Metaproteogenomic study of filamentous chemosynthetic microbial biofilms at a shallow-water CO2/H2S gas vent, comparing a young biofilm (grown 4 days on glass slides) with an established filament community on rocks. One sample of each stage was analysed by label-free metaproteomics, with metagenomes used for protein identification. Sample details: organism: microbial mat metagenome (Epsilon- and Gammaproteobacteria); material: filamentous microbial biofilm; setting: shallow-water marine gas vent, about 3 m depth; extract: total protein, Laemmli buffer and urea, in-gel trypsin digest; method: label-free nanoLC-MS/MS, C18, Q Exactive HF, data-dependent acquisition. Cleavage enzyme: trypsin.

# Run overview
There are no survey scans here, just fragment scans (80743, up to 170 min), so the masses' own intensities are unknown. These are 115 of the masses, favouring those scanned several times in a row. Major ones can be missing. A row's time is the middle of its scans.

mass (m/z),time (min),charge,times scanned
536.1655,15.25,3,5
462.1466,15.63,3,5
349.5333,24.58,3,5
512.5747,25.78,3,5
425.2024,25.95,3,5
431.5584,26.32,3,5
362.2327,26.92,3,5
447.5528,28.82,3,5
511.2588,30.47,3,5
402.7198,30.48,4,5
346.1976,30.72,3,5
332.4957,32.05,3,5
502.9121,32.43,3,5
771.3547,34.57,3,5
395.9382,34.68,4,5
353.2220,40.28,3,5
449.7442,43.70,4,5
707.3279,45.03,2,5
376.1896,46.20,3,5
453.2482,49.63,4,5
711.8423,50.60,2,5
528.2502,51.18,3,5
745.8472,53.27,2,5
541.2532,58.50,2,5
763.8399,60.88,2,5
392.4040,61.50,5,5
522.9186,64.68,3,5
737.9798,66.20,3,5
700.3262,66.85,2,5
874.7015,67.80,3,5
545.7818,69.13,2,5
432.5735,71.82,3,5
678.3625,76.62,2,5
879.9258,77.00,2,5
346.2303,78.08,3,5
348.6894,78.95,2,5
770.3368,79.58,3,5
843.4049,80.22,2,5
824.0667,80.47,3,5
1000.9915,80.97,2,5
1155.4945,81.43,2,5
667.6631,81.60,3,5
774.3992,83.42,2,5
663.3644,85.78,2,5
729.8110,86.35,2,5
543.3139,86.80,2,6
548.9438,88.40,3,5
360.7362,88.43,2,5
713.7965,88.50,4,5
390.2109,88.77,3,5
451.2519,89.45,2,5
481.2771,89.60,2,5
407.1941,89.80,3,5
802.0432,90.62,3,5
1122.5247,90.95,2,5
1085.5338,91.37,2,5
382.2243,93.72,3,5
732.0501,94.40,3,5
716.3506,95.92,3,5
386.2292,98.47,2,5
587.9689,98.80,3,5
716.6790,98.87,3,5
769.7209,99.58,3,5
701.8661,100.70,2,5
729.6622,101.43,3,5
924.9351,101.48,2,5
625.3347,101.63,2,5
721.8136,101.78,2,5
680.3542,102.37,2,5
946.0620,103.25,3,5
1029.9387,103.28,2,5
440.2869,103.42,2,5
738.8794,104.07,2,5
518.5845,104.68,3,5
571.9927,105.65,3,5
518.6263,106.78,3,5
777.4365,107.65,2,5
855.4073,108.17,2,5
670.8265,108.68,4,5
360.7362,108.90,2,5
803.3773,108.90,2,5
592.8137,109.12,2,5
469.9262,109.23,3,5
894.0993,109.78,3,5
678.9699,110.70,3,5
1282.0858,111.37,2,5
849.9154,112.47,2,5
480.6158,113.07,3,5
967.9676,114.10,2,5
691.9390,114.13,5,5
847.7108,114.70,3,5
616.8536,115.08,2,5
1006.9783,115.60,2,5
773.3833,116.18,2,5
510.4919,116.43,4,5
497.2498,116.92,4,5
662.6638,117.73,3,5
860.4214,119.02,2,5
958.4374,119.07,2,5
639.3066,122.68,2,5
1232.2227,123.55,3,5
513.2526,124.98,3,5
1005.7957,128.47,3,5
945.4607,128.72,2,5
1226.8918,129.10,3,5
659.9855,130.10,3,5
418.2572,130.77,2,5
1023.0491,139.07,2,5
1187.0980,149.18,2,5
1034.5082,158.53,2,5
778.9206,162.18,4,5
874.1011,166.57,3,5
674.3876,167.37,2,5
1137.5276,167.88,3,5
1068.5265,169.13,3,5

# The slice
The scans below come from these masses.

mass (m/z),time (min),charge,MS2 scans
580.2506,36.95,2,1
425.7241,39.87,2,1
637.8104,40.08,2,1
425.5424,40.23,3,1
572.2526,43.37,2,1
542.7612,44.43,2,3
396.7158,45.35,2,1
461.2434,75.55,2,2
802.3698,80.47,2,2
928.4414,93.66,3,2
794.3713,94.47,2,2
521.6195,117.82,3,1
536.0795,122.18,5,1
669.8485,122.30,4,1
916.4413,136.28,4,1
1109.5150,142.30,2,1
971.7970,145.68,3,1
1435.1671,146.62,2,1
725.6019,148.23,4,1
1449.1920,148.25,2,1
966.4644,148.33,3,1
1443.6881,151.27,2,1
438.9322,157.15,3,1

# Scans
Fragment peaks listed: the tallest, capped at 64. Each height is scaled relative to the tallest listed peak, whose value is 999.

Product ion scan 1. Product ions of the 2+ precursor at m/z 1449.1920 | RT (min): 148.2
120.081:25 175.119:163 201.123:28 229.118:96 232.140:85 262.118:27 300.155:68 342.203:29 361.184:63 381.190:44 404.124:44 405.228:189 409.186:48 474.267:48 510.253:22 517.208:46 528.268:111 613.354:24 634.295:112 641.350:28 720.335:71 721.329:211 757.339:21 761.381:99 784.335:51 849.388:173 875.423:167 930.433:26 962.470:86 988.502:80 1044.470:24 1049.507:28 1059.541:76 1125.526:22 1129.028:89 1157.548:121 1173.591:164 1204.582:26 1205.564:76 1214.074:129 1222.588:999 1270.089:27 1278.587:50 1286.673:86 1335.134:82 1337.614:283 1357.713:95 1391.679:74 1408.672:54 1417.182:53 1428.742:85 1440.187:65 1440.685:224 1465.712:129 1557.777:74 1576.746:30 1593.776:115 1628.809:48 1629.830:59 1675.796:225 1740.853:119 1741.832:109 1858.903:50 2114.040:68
Putative IDs:
1. DILEGIC(cam)ENLFQKDPYLQSGGDMVR (0.99)
Peak labels:
  120.081 Imm-F
  175.119 y1
  201.123 a2
  229.118 b2
  300.155 internal-LEG
  342.203 b3
  404.124 internal-C(cam)EN
  405.228 y3
  510.253 b5-H2O
  517.208 internal-IC(cam)EN
  528.268 b5
  613.354 a6
  634.295 y6
  641.350 b6
  721.329 y7
  849.388 y8
  930.433 b8
  962.470 y9
  1044.470 b9
  1125.526 y10
  1129.028 y19++
  1157.548 b10
  1204.582 y11-H2O
  1205.564 y11-NH3
  1214.074 y21++
  1222.588 y11
  1270.089 y22-NH3++
  1278.587 y22++
  1335.134 y23++
  1337.614 y12
  1391.679 y24++
  1440.187 parent-H2O++
  1440.685 parent-NH3++
  1465.712 y13
  1576.746 y14-NH3
  1593.776 y14
  1675.796 b14
  1740.853 y15

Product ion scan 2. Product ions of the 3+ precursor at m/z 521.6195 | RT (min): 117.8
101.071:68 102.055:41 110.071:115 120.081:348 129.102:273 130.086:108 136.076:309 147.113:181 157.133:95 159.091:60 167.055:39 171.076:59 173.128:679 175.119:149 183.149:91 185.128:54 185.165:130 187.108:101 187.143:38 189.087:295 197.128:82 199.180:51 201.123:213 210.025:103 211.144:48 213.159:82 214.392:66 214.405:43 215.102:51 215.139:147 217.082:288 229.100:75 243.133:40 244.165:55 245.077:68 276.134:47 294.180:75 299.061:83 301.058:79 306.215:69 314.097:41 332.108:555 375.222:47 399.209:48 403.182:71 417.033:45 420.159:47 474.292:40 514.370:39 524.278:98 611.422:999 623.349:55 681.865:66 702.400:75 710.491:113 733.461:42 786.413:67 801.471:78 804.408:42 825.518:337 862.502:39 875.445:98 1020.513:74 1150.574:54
Putative IDs:
1. SLLVFQADEIDGKK (0.90)
Peak labels:
  101.071 Imm-Q
  102.055 Imm-E
  120.081 Imm-F
  129.102 y1-H2O
  130.086 y1-NH3
  147.113 y1
  173.128 a2
  201.123 b2
  681.865 y12++
  804.408 y7
  875.445 y8
  1150.574 y10

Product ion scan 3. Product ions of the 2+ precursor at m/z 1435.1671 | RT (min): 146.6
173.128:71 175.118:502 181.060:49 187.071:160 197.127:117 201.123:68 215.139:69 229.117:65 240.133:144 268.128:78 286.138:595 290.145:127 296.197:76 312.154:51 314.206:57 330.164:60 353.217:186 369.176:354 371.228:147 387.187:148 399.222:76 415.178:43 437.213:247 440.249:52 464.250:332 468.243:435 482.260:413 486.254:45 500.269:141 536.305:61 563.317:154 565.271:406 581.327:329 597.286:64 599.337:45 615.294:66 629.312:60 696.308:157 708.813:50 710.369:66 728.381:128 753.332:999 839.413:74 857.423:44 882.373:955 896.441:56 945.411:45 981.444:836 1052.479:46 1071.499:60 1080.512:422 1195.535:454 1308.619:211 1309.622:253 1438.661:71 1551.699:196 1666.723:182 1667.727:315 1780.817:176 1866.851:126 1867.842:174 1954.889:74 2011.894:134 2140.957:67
Putative IDs:
1. EGVITVEEGSGLEDELDVVEGM(ox)QFDR selected as M+1 (0.95)
Peak labels:
  175.118 y1
  187.071 b2
  268.128 b3-H2O
  286.138 b3
  290.145 y2
  296.197 internal-VIT-H2O
  312.154 internal-TVE-H2O
  314.206 internal-VIT
  330.164 internal-TVE
  371.228 a4
  387.187 internal-SGLE
  399.222 b4
  415.178 internal-VEEG
  437.213 y3
  482.260 b5-H2O
  500.269 b5
  565.271 y4
  581.327 b6-H2O
  599.337 b6
  710.369 b7-H2O
  728.381 b7
  839.413 b8-H2O
  857.423 b8
  896.441 b9-H2O
  1867.842 y16
  2011.894 y18

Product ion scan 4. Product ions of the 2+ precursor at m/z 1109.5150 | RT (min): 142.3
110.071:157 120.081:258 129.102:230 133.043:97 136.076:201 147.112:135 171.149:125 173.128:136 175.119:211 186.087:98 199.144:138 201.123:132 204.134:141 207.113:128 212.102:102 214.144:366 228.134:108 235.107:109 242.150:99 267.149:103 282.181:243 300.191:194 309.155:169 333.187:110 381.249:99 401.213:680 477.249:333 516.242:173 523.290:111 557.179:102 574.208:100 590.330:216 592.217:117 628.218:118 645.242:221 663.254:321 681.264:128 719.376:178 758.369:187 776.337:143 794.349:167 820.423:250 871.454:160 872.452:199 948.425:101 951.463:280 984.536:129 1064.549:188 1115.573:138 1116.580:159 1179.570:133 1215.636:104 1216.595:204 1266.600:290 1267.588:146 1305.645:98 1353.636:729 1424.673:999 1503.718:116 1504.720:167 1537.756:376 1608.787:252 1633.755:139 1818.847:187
Putative IDs:
1. SFGC(cam)GTAIASSDIMTELC(cam)IGK (0.99)
Peak labels:
  120.081 Imm-F
  129.102 y1-H2O
  133.043 Imm-C(cam)
  147.112 y1
  204.134 y2
  207.113 a2
  235.107 b2
  300.191 y3-NH3
  477.249 y4
  590.330 y5
  592.217 b6-H2O
  663.254 b7-H2O
  681.264 b7
  719.376 y6
  776.337 b8-H2O
  794.349 b8
  820.423 y7
  951.463 y8
  1064.549 y9
  1179.570 y10
  1266.600 y11
  1353.636 y12
  1424.673 y13
  1537.756 y14
  1608.787 y15

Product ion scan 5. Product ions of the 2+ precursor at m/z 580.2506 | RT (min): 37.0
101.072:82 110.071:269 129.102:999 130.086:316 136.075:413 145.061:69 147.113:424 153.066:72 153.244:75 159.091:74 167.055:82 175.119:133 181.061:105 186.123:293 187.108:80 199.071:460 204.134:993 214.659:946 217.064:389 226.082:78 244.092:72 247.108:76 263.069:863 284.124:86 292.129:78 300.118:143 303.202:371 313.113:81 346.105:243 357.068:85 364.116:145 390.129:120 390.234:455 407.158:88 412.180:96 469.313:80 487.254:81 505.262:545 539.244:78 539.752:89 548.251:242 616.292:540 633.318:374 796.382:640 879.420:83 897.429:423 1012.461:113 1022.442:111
Putative IDs:
1. M(ox)DTYQDSVGK (0.99)
Peak labels:
  101.072 Imm-Q
  129.102 y1-H2O
  130.086 y1-NH3
  136.075 Imm-Y
  147.113 y1
  186.123 y2-H2O
  187.108 y2-NH3
  199.071 b2-CH4SO
  204.134 y2
  244.092 internal-QD
  263.069 b2
  292.129 internal-YQ
  300.118 b3-CH4SO
  303.202 y3
  346.105 b3-H2O
  364.116 b3
  390.234 y4
  407.158 internal-YQD
  487.254 y5-H2O
  505.262 y5
  548.251 parent-CH4SO++
  616.292 y6-NH3
  633.318 y6
  796.382 y7
  879.420 y8-H2O
  897.429 y8
  1012.461 y9

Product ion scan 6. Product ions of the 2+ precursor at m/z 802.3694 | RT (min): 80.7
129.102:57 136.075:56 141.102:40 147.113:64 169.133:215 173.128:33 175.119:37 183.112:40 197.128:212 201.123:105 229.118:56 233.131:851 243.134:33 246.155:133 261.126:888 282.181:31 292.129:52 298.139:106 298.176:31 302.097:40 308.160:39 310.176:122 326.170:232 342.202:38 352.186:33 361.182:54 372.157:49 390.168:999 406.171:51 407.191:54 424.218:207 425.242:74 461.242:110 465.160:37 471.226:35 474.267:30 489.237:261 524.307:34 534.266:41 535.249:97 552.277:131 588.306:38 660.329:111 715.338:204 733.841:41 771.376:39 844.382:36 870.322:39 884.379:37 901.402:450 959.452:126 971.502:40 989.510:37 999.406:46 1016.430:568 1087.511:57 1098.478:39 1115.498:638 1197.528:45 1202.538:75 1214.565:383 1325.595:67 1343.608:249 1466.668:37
Putative IDs:
1. M(ox)LEVVDGEYQNYK (0.99)
Peak labels:
  129.102 y1-H2O
  136.075 Imm-Y
  147.113 y1
  197.128 b2-CH4SO
  201.123 internal-EV-CO
  229.118 internal-EV
  233.131 a2
  243.134 internal-LE
  261.126 b2
  292.129 internal-YQ
  302.097 internal-DGE
  310.176 y2
  326.170 b3-CH4SO
  342.202 internal-LEV
  372.157 b3-H2O
  390.168 b3
  406.171 internal-YQN
  407.191 y3-NH3
  424.218 y3
  461.242 a4
  465.160 internal-DGEY
  471.226 b4-H2O
  489.237 b4
  524.307 b5-CH4SO
  534.266 y4-H2O
  535.249 y4-NH3
  552.277 y4
  588.306 b5
  715.338 y5
  844.382 y6
  884.379 y7-NH3
  901.402 y7
  999.406 y8-NH3
  1016.430 y8
  1098.478 y9-NH3
  1115.498 y9
  1214.565 y10
  1325.595 y11-H2O
  1343.608 y11

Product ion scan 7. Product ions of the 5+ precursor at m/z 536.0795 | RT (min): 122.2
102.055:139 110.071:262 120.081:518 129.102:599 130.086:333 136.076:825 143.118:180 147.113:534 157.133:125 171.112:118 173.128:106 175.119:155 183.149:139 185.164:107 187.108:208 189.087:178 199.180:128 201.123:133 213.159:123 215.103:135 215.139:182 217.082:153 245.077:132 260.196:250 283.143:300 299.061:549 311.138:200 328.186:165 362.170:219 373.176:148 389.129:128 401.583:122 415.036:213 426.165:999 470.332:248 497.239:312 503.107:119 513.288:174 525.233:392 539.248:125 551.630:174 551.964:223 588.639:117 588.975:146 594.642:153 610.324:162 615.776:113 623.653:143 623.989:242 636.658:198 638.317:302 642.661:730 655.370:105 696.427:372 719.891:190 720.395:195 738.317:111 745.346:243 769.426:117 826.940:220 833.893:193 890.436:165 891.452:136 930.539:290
Putative IDs:
1. YFDVLIGSEDVENHKPHPEPIIK (0.99)
Peak labels:
  102.055 Imm-E
  110.071 Imm-H
  120.081 Imm-F
  129.102 y1-H2O
  130.086 y1-NH3
  136.076 Imm-Y
  143.118 internal-IG-CO
  147.113 y1
  171.112 internal-IG
  185.164 internal-VL-CO
  187.108 internal-DV-CO
  189.087 internal-SE-CO
  213.159 internal-VL
  215.103 internal-DV
  217.082 internal-SE
  245.077 internal-ED
  260.196 y2
  283.143 a2
  311.138 b2
  328.186 internal-DVL
  362.170 internal-FDV
  389.129 internal-GSED
  426.165 b3
  470.332 y4
  497.239 a4
  513.288 y13+++
  525.233 b4
  551.630 y14+++
  551.964 y14+++ isotope
  594.642 y15+++
  610.324 a5
  623.653 y16+++
  623.989 y16+++ isotope
  638.317 b5
  642.661 y17+++
  655.370 y11++
  696.427 y6
  719.891 y12++
  720.395 y12++ isotope
  769.426 y13++
  826.940 y14++
  930.539 y8

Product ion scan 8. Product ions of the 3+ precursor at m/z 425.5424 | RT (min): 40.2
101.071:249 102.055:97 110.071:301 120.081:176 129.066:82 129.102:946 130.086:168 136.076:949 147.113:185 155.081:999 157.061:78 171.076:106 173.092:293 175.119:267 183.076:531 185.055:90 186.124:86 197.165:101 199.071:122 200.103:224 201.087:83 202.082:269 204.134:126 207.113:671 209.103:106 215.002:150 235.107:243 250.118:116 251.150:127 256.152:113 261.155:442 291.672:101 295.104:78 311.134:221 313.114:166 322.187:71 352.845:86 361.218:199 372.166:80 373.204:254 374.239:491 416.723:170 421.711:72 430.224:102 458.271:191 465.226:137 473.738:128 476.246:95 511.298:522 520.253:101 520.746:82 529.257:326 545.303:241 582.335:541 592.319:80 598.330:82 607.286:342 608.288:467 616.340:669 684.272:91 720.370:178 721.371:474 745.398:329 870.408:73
Putative IDs:
1. EAQSNYAHLGGK (0.99)
Peak labels:
  101.071 Imm-Q
  102.055 a1
  110.071 Imm-H
  129.102 y1-H2O
  130.086 y1-NH3
  136.076 Imm-Y
  147.113 y1
  173.092 a2
  183.076 b2-H2O
  186.124 y2-H2O
  200.103 internal-AQ
  201.087 b2
  202.082 internal-SN
  204.134 y2
  207.113 internal-YA-CO
  209.103 internal-AH
  235.107 internal-YA
  251.150 internal-HL
  256.152 y5++
  261.155 y3
  291.672 y6++
  311.134 b3-H2O
  322.187 internal-AHL
  372.166 internal-YAH
  373.204 y7++
  374.239 y4
  421.711 y8-NH3++
  430.224 y8++
  465.226 y9-NH3++
  473.738 y9++
  511.298 y5
  529.257 y10-NH3++
  582.335 y6
  745.398 y7

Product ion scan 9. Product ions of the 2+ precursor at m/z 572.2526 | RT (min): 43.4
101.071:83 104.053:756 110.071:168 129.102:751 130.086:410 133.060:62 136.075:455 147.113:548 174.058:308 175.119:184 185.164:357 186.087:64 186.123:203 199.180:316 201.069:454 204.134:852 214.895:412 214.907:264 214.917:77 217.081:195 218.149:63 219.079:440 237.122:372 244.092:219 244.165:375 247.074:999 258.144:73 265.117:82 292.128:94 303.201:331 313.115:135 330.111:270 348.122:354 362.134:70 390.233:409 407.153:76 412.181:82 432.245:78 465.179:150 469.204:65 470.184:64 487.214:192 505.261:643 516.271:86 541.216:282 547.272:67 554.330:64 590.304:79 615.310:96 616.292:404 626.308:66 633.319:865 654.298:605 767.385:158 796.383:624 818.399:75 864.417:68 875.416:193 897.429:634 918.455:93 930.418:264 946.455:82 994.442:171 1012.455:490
Compared with scan 5, this peptide measures about 16.00 Da lighter. The peaks in common include scan 5's y2, y3, y4, y5, y6, y7, y8 and y9. Shifted by that mass: scan 5's b2 to 247.074, b3 to 348.122.
Putative IDs:
1. MDTYQDSVGK (0.99)
Peak labels:
  101.071 Imm-Q
  104.053 Imm-M
  129.102 y1-H2O
  130.086 y1-NH3
  136.075 Imm-Y
  147.113 y1
  186.123 y2-H2O
  204.134 y2
  217.081 internal-DT
  219.079 a2
  237.122 internal-TY-CO
  244.092 internal-QD
  247.074 b2
  265.117 internal-TY
  292.128 internal-YQ
  303.201 y3
  330.111 b3-H2O
  348.122 b3
  390.233 y4
  407.153 internal-YQD
  505.261 y5
  615.310 y6-H2O
  616.292 y6-NH3
  633.319 y6
  796.383 y7
  897.429 y8
  994.442 y9-H2O
  1012.455 y9

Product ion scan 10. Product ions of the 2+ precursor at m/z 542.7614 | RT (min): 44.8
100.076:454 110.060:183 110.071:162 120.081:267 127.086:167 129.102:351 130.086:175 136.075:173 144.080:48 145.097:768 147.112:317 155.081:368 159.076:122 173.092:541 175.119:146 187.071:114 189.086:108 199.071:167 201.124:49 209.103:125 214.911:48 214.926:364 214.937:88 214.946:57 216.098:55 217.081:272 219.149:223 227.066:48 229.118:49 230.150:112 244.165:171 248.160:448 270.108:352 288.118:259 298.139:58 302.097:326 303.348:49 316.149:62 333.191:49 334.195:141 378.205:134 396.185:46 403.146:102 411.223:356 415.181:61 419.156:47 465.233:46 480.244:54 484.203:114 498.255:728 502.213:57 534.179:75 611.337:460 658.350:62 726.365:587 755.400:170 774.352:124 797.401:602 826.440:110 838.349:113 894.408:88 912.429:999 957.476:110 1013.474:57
Putative IDs:
1. ATDADISYTK (0.99)
Peak labels:
  129.102 y1-H2O
  130.086 y1-NH3
  136.075 Imm-Y
  145.097 a2
  147.112 y1
  155.081 b2-H2O
  159.076 internal-DA-CO
  173.092 b2
  187.071 internal-DA
  189.086 internal-TD-CO
  199.071 internal-TD-H2O
  201.124 internal-IS
  217.081 internal-TD
  229.118 internal-DI
  230.150 y2-H2O
  248.160 y2
  270.108 b3-H2O
  288.118 b3
  298.139 internal-DIS-H2O
  302.097 internal-DAD
  316.149 internal-DIS
  403.146 internal-TDAD
  411.223 y3
  415.181 internal-DADI
  465.233 internal-ISYT
  480.244 y4-H2O
  498.255 y4
  611.337 y5
  726.365 y6
  797.401 y7
  912.429 y8
  1013.474 y9

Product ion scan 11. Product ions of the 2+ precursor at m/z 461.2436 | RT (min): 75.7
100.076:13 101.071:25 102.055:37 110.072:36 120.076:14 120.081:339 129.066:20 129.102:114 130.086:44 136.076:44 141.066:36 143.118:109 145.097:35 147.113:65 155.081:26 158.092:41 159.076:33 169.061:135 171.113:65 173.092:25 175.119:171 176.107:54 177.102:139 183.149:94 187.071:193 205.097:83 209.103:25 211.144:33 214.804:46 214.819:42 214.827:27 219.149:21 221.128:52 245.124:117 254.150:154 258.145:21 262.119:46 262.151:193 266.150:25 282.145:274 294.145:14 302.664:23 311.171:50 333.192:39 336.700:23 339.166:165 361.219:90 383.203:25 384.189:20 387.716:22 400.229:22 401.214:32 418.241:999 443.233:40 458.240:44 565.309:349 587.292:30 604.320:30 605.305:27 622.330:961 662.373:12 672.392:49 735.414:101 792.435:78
Putative IDs:
1. EGLFGRDK (0.85)
Peak labels:
  102.055 a1
  120.081 Imm-F
  129.102 y1-H2O
  130.086 y1-NH3
  143.118 internal-GL-CO
  147.113 y1
  159.076 a2
  169.061 b2-H2O
  171.113 internal-GL
  177.102 internal-FG-CO
  187.071 b2
  205.097 internal-FG
  282.145 b3-H2O
  302.664 y5-H2O++
  387.716 y7-H2O++
  400.229 y3-H2O
  401.214 y3-NH3
  418.241 y3
  458.240 y4-NH3
  604.320 y5-H2O
  605.305 y5-NH3
  622.330 y5
  735.414 y6
  792.435 y7

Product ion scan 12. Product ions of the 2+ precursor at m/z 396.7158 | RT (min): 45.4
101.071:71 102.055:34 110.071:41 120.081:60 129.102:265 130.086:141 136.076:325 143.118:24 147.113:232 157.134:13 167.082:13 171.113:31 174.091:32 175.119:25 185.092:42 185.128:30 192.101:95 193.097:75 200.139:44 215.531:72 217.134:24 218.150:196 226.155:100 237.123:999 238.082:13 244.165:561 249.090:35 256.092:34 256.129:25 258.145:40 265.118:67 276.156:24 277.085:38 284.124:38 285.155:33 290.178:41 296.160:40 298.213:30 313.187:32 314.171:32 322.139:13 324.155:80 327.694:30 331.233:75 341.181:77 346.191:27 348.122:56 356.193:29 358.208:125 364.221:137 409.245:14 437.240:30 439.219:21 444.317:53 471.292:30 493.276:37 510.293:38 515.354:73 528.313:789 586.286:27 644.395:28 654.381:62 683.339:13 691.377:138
Putative IDs:
1. TYGLNPK (0.95)
Peak labels:
  129.102 y1-H2O
  130.086 y1-NH3
  136.076 Imm-Y
  143.118 internal-GL-CO
  147.113 y1
  171.113 internal-GL
  226.155 y2-H2O
  237.123 a2
  244.165 y2
  265.118 b2
  285.155 internal-GLN
  322.139 b3
  341.181 y3-NH3
  346.191 y6++
  358.208 y3
  471.292 y4
  528.313 y5
  691.377 y6

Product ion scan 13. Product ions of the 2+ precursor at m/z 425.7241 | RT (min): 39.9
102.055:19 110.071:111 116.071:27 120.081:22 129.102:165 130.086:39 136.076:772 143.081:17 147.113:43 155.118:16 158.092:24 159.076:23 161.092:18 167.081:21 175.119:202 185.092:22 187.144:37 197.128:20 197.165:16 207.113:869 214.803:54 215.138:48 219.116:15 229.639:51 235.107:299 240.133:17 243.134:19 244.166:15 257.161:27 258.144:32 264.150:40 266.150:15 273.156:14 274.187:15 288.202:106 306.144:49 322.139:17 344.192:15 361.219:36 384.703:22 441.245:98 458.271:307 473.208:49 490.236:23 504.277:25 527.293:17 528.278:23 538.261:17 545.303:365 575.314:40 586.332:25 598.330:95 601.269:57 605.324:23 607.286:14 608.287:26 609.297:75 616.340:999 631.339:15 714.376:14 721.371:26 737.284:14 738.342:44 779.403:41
Putative IDs:
1. ASFSPSVR (0.98)
Peak labels:
  120.081 Imm-F
  158.092 y1-NH3
  159.076 b2
  175.119 y1
  229.639 y4++
  257.161 y2-NH3
  264.150 y5-H2O++
  273.156 y5++
  274.187 y2
  306.144 b3
  322.139 internal-SFS
  344.192 y3-NH3
  361.219 y3
  441.245 y4-NH3
  458.271 y4
  527.293 y5-H2O
  528.278 y5-NH3
  545.303 y5
  779.403 y7
Apparently also in the isolation window: SRNDQVATDIR, 3+, precursor 425.55. Ions: y2 288.202, b4 473.208, y4 504.277, y5 575.314, b5 601.269

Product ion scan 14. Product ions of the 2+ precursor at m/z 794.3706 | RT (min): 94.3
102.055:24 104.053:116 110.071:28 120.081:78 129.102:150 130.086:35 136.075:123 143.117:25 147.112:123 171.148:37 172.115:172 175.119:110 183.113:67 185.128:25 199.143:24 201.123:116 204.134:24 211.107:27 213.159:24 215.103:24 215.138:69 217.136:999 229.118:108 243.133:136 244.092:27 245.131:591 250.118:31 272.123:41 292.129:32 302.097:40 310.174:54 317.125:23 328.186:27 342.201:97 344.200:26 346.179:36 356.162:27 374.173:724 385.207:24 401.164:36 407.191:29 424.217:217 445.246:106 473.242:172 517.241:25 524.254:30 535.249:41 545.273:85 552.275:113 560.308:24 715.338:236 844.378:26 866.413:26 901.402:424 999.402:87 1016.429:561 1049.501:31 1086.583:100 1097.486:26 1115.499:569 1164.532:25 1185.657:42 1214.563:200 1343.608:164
Against scan 6, the neutral mass is about 16.00 Da lighter. Recurring here: scan 6's y4, y5, y6, y7, y8, y9, y10 and y11. Moved by the same mass: scan 6's b2 to 245.131, b3 to 374.173, b4 to 473.242.
Putative IDs:
1. MLEVVDGEYQNYK (0.99)
Peak labels:
  102.055 Imm-E
  104.053 Imm-M
  129.102 y1-H2O
  130.086 y1-NH3
  136.075 Imm-Y
  147.112 y1
  171.148 internal-VV-CO
  199.143 internal-VV
  201.123 internal-EV-CO
  211.107 internal-EV-H2O
  215.103 internal-VD
  215.138 internal-LE-CO
  217.136 a2
  229.118 internal-EV
  243.133 internal-LE
  245.131 b2
  272.123 internal-VDG
  292.129 internal-YQ
  302.097 internal-DGE
  310.174 y2
  328.186 internal-EVV
  342.201 internal-LEV
  346.179 a3
  356.162 b3-H2O
  374.173 b3
  401.164 internal-VDGE
  407.191 y3-NH3
  424.217 y3
  445.246 a4
  473.242 b4
  535.249 y4-NH3
  552.275 y4
  715.338 y5
  844.378 y6
  901.402 y7
  999.402 y8-NH3
  1016.429 y8
  1097.486 y9-H2O
  1115.499 y9
  1214.563 y10
  1343.608 y11

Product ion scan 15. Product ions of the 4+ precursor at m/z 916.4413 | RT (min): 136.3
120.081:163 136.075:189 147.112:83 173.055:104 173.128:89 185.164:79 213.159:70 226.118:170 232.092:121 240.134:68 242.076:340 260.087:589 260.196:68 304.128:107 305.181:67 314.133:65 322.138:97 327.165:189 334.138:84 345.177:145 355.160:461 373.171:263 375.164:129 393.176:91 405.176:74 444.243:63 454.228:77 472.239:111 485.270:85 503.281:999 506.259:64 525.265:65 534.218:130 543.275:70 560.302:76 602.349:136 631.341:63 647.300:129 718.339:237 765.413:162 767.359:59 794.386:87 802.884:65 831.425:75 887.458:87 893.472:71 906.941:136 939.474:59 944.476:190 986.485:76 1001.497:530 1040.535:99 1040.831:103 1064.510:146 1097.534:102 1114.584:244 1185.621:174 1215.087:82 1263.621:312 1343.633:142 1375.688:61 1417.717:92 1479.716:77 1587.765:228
Putative IDs:
1. DGSIVAYSAIC(cam)PHQLTHPQPDTSFFQYVPTGTK (0.99)
Peak labels:
  120.081 Imm-F
  136.075 Imm-Y
  147.112 y1
  173.055 b2
  185.164 internal-IV-CO
  213.159 internal-IV
  226.118 internal-PQ
  232.092 a3
  242.076 b3-H2O
  260.087 b3
  304.128 internal-AYS-H2O
  305.181 y3
  314.133 internal-PDT
  322.138 internal-AYS
  345.177 a4
  355.160 b4-H2O
  373.171 b4
  393.176 internal-AYSA
  444.243 a5
  454.228 b5-H2O
  472.239 b5
  485.270 y5-H2O
  503.281 y5
  525.265 b6-H2O
  543.275 b6
  602.349 y6
  765.413 y7
  794.386 y14++
  893.472 y8
  906.941 y16++
  986.485 y26+++
  1040.535 y9
  1040.831 y27+++
  1064.510 y28+++
  1097.534 y29+++
  1215.087 y21++
  1263.621 y22++
  1343.633 y23++
  1375.688 y12
  1587.765 y14

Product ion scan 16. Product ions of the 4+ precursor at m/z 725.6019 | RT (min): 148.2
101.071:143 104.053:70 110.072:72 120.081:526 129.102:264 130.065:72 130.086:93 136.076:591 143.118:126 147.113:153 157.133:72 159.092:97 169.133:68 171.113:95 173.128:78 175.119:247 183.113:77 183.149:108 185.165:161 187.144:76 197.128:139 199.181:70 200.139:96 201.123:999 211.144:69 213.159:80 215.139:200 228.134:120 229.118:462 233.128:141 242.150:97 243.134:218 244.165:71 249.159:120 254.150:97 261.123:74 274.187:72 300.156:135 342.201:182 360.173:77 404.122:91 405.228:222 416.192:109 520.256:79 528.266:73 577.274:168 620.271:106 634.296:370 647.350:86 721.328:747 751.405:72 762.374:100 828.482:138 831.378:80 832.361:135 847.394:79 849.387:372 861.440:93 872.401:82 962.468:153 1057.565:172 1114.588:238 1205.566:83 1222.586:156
Putative IDs:
1. DILEGIC(cam)ENLFQKDPYLQSGGDMVR selected as M+2 (0.98)
Peak labels:
  101.071 Imm-Q
  104.053 Imm-M
  120.081 Imm-F
  136.076 Imm-Y
  143.118 internal-GI-CO
  171.113 internal-GI
  175.119 y1
  200.139 internal-NL-CO
  201.123 a2
  215.139 internal-LE-CO
  228.134 internal-NL
  229.118 b2
  233.128 internal-PY-CO
  242.150 internal-LQ
  243.134 internal-LE
  261.123 internal-PY
  274.187 y2
  300.156 internal-LEG
  342.201 b3
  404.122 internal-C(cam)EN
  405.228 y3
  416.192 y8-H2O++
  520.256 y4
  528.266 b5
  577.274 y5
  634.296 y6
  721.328 y7
  831.378 y8-H2O
  832.361 y8-NH3
  849.387 y8
  962.468 y9
  1205.566 y11-NH3
  1222.586 y11

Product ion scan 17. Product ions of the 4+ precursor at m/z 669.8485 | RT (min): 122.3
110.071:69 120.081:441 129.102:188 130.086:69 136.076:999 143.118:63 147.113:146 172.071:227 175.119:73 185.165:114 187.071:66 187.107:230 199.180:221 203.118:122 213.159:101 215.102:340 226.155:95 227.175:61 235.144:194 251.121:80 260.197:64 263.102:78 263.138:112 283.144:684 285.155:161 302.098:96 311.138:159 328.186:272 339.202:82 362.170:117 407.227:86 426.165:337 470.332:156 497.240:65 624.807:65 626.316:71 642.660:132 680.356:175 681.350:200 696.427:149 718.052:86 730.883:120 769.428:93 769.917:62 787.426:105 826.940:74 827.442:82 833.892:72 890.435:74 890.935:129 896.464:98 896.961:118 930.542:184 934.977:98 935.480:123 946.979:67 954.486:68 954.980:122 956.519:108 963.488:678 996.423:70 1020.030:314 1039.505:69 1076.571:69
Same neutral mass as scan 7, at another charge and at about the same time. Recurring here: scan 7's y1, y2, y4, y6, y8, y13++, y14++ and y17+++.
Putative IDs:
1. YFDVLIGSEDVENHKPHPEPIIK (0.99)
Peak labels:
  110.071 Imm-H
  120.081 Imm-F
  129.102 y1-H2O
  130.086 y1-NH3
  136.076 Imm-Y
  147.113 y1
  185.165 internal-VL-CO
  187.107 internal-DV-CO
  199.180 internal-LI-CO
  213.159 internal-VL
  215.102 internal-DV
  226.155 internal-KP
  227.175 internal-LI
  260.197 y2
  263.102 internal-FD
  283.144 a2
  311.138 b2
  328.186 internal-DVL
  362.170 internal-FDV
  426.165 b3
  470.332 y4
  642.660 y17+++
  680.356 y18+++
  696.427 y6
  718.052 y19+++
  769.428 y13++
  826.940 y14++
  827.442 y14++ isotope
  930.542 y8
  934.977 y16++
  935.480 y16++ isotope
  954.486 y17-H2O++
  954.980 y17-NH3++
  963.488 y17++
  1020.030 y18++
  1039.505 b18++
  1076.571 y19++

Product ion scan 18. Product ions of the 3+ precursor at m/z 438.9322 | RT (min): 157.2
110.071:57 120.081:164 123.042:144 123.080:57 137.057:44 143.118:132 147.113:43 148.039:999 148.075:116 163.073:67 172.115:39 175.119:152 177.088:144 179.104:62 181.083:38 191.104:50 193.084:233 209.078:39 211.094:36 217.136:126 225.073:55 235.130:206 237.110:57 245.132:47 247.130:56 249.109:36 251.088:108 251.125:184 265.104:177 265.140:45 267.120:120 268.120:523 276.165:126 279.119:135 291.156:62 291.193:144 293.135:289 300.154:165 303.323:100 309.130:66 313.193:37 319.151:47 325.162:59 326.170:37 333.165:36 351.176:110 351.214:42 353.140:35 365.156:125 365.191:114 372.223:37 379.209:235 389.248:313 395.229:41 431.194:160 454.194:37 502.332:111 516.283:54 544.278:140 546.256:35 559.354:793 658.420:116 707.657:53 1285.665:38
Putative IDs:
1. MIEGLLVGLLTR (0.99)
Peak labels:
  175.119 y1
  217.136 a2
  245.132 b2
  276.165 y2
  300.154 internal-IEG
  372.223 y3-NH3
  389.248 y3
  431.194 b4
  502.332 y4
  516.283 a5
  544.278 b5
  559.354 y5
  658.420 y6

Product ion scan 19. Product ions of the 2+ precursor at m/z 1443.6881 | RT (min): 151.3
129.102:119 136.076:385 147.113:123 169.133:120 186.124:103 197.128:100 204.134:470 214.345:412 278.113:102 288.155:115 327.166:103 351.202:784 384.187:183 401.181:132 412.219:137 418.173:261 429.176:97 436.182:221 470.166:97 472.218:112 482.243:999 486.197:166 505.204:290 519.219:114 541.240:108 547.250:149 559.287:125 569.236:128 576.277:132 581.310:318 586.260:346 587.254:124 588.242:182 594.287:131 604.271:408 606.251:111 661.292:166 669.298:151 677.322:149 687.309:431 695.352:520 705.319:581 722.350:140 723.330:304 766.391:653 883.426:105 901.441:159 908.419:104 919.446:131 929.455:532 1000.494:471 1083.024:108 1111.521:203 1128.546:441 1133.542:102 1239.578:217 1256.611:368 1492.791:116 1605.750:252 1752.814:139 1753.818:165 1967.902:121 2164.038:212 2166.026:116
Putative IDs:
1. GGYGTSVTPVSQFYWQQAYANVMFGK (0.99)
Peak labels:
  129.102 y1-H2O
  136.076 Imm-Y
  147.113 y1
  169.133 internal-PV-CO
  186.124 y2-H2O
  197.128 internal-PV
  204.134 y2
  278.113 b3
  288.155 internal-TSV
  351.202 y3
  412.219 internal-PVSQ
  418.173 b5-H2O
  436.182 b5
  482.243 y4
  505.204 b6-H2O
  559.287 internal-PVSQF
  581.310 y5
  604.271 b7-H2O
  695.352 y6
  705.319 b8-H2O
  722.350 internal-PVSQFY
  723.330 b8
  766.391 y7
  901.441 b10-H2O
  919.446 b10
  929.455 y8
  1000.494 y9
  1111.521 y10-NH3
  1128.546 y10
  1239.578 y11-NH3
  1256.611 y11
  1605.750 y13
  1752.814 y14
  1753.818 y14 isotope
  1967.902 y16
  2164.038 y18

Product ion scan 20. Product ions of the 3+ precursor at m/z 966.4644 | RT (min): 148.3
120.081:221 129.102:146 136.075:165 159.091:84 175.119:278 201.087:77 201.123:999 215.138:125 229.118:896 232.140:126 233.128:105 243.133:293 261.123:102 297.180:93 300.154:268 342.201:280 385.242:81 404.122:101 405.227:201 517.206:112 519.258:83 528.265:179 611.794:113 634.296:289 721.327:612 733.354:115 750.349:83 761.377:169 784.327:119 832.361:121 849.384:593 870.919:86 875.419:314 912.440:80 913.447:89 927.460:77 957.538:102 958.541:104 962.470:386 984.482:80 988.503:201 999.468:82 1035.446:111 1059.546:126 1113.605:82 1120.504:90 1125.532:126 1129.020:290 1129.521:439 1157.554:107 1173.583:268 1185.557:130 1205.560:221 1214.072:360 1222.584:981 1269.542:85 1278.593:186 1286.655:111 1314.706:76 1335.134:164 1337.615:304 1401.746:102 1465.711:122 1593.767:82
The same neutral mass as scan 1, in a different charge state and at about the same time. Shared peaks include scan 1's y11, y12, y13, y14, y19++, y21++, y22++ and y23++.
Putative IDs:
1. DILEGIC(cam)ENLFQKDPYLQSGGDMVR (0.99)
Peak labels:
  120.081 Imm-F
  136.075 Imm-Y
  175.119 y1
  201.123 a2
  215.138 internal-LE-CO
  229.118 b2
  233.128 internal-PY-CO
  243.133 internal-LE
  261.123 internal-PY
  300.154 internal-LEG
  342.201 b3
  404.122 internal-C(cam)EN
  405.227 y3
  517.206 internal-IC(cam)EN
  519.258 internal-FQKD
  528.265 b5
  611.794 y11++
  634.296 y6
  721.327 y7
  733.354 y13++
  832.361 y8-NH3
  849.384 y8
  870.919 y15++
  927.460 y16++
  962.470 y9
  984.482 y17++
  1120.504 y19-NH3++
  1125.532 y10
  1129.020 y19++
  1129.521 y19++ isotope
  1157.554 b10
  1185.557 y20++
  1205.560 y11-NH3
  1214.072 y21++
  1222.584 y11
  1278.593 y22++
  1335.134 y23++
  1337.615 y12
  1465.711 y13
  1593.767 y14

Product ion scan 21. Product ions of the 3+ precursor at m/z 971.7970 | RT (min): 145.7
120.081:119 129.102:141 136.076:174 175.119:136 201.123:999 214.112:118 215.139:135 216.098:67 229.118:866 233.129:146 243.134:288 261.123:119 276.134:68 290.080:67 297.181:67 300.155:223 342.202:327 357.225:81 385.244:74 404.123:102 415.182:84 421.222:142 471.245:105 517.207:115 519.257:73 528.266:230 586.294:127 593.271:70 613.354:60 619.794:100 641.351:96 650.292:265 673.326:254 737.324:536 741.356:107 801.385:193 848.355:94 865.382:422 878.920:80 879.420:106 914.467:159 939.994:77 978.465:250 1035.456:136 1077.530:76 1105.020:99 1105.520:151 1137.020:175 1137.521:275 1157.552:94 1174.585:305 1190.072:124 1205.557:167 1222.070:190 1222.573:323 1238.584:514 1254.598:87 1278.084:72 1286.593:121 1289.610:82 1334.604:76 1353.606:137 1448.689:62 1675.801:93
Relative to scan 20, this peptide measures about 16.00 Da heavier. Recurring here: scan 20's b2, b3, b5, b10 and y1. Moved by the same mass: scan 20's y3 to 421.222, y6 to 650.292, y7 to 737.324, y8 to 865.382, y9 to 978.465.
Putative IDs:
1. DILEGIC(cam)ENLFQKDPYLQSGGDM(ox)VR (0.99)
Peak labels:
  120.081 Imm-F
  136.076 Imm-Y
  175.119 y1
  201.123 a2
  215.139 internal-LE-CO
  216.098 internal-QS
  229.118 b2
  233.129 internal-PY-CO
  243.134 internal-LE
  261.123 internal-PY
  276.134 internal-FQ
  290.080 internal-C(cam)E
  300.155 internal-LEG
  342.202 b3
  357.225 y3-CH4SO
  404.123 internal-C(cam)EN
  421.222 y3
  471.245 b4
  517.207 internal-IC(cam)EN
  519.257 internal-FQKD
  528.266 b5
  586.294 y6-CH4SO
  593.271 y5
  613.354 a6
  619.794 y11++
  641.351 b6
  650.292 y6
  673.326 y7-CH4SO
  737.324 y7
  741.356 y13++
  801.385 b7
  848.355 y8-NH3
  865.382 y8
  878.920 y15++
  879.420 y15++ isotope
  914.467 y9-CH4SO
  978.465 y9
  1077.530 y10-CH4SO
  1105.020 y19-CH4SO++
  1105.520 y19-CH4SO++ isotope
  1137.020 y19++
  1137.521 y19++ isotope
  1157.552 b10
  1174.585 y11-CH4SO
  1190.072 y21-CH4SO++
  1222.070 y21++
  1222.573 y21++ isotope
  1238.584 y11
  1254.598 y22-CH4SO++
  1278.084 y22-NH3++
  1286.593 y22++
  1289.610 y12-CH4SO
  1353.606 y12
  1675.801 b14

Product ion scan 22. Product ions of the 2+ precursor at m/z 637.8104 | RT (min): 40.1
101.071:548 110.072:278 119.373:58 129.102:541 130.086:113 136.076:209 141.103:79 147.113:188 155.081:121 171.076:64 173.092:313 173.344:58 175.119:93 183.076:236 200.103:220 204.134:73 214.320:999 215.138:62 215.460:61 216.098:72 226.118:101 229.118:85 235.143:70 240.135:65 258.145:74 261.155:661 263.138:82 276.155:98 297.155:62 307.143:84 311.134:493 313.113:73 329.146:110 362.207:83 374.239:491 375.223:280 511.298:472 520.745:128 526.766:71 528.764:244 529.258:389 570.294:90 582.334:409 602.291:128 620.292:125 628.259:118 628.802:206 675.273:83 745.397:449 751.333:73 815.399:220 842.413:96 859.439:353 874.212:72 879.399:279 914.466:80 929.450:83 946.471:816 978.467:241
The same neutral mass as scan 8, at another charge and at about the same time. Recurring here: that scan's y1, y2, y3, y4, y5, y6 and y7.
Putative IDs:
1. EAQSNYAHLGGK (0.99)
Peak labels:
  101.071 Imm-Q
  110.072 Imm-H
  129.102 y1-H2O
  130.086 y1-NH3
  136.076 Imm-Y
  147.113 y1
  173.092 a2
  183.076 b2-H2O
  200.103 internal-AQ
  204.134 y2
  216.098 internal-QS
  261.155 y3
  311.134 b3-H2O
  329.146 b3
  374.239 y4
  511.298 y5
  528.764 y10-H2O++
  529.258 y10-NH3++
  582.334 y6
  628.802 parent-H2O++
  675.273 b6-H2O
  745.397 y7
  842.413 y8-NH3
  859.439 y8
  929.450 y9-NH3
  946.471 y9

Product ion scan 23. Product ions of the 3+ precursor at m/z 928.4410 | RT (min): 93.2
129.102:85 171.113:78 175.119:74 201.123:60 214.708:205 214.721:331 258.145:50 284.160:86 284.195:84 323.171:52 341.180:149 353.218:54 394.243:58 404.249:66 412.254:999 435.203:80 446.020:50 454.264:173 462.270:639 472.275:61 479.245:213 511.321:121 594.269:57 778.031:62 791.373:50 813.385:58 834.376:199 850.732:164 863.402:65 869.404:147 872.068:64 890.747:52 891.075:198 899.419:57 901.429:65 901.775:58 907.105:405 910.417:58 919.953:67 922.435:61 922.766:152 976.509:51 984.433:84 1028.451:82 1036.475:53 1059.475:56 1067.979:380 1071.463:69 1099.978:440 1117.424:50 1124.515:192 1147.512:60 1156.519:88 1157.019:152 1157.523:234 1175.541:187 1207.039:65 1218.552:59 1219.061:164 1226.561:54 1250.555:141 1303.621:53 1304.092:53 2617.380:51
Putative IDs: unknown

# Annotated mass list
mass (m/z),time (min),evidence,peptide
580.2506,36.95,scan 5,M(ox)DTYQDSVGK
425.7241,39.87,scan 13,ASFSPSVR
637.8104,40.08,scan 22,EAQSNYAHLGGK
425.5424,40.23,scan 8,EAQSNYAHLGGK
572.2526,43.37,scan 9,MDTYQDSVGK
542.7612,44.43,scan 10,ATDADISYTK
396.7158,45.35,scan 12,TYGLNPK
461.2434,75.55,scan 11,EGLFGRDK
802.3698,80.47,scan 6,M(ox)LEVVDGEYQNYK
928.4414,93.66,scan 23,unlabelled
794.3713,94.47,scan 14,MLEVVDGEYQNYK
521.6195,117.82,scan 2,SLLVFQADEIDGKK
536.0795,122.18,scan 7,YFDVLIGSEDVENHKPHPEPIIK
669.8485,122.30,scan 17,YFDVLIGSEDVENHKPHPEPIIK
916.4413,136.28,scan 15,DGSIVAYSAIC(cam)PHQLTHPQPDTSFFQYVPTGTK
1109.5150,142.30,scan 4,SFGC(cam)GTAIASSDIMTELC(cam)IGK
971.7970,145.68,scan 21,DILEGIC(cam)ENLFQKDPYLQSGGDM(ox)VR
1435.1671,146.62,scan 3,EGVITVEEGSGLEDELDVVEGM(ox)QFDR selected as M+1
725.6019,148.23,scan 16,DILEGIC(cam)ENLFQKDPYLQSGGDMVR selected as M+2
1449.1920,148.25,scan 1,DILEGIC(cam)ENLFQKDPYLQSGGDMVR
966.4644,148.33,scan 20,DILEGIC(cam)ENLFQKDPYLQSGGDMVR
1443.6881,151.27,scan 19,GGYGTSVTPVSQFYWQQAYANVMFGK
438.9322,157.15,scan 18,MIEGLLVGLLTR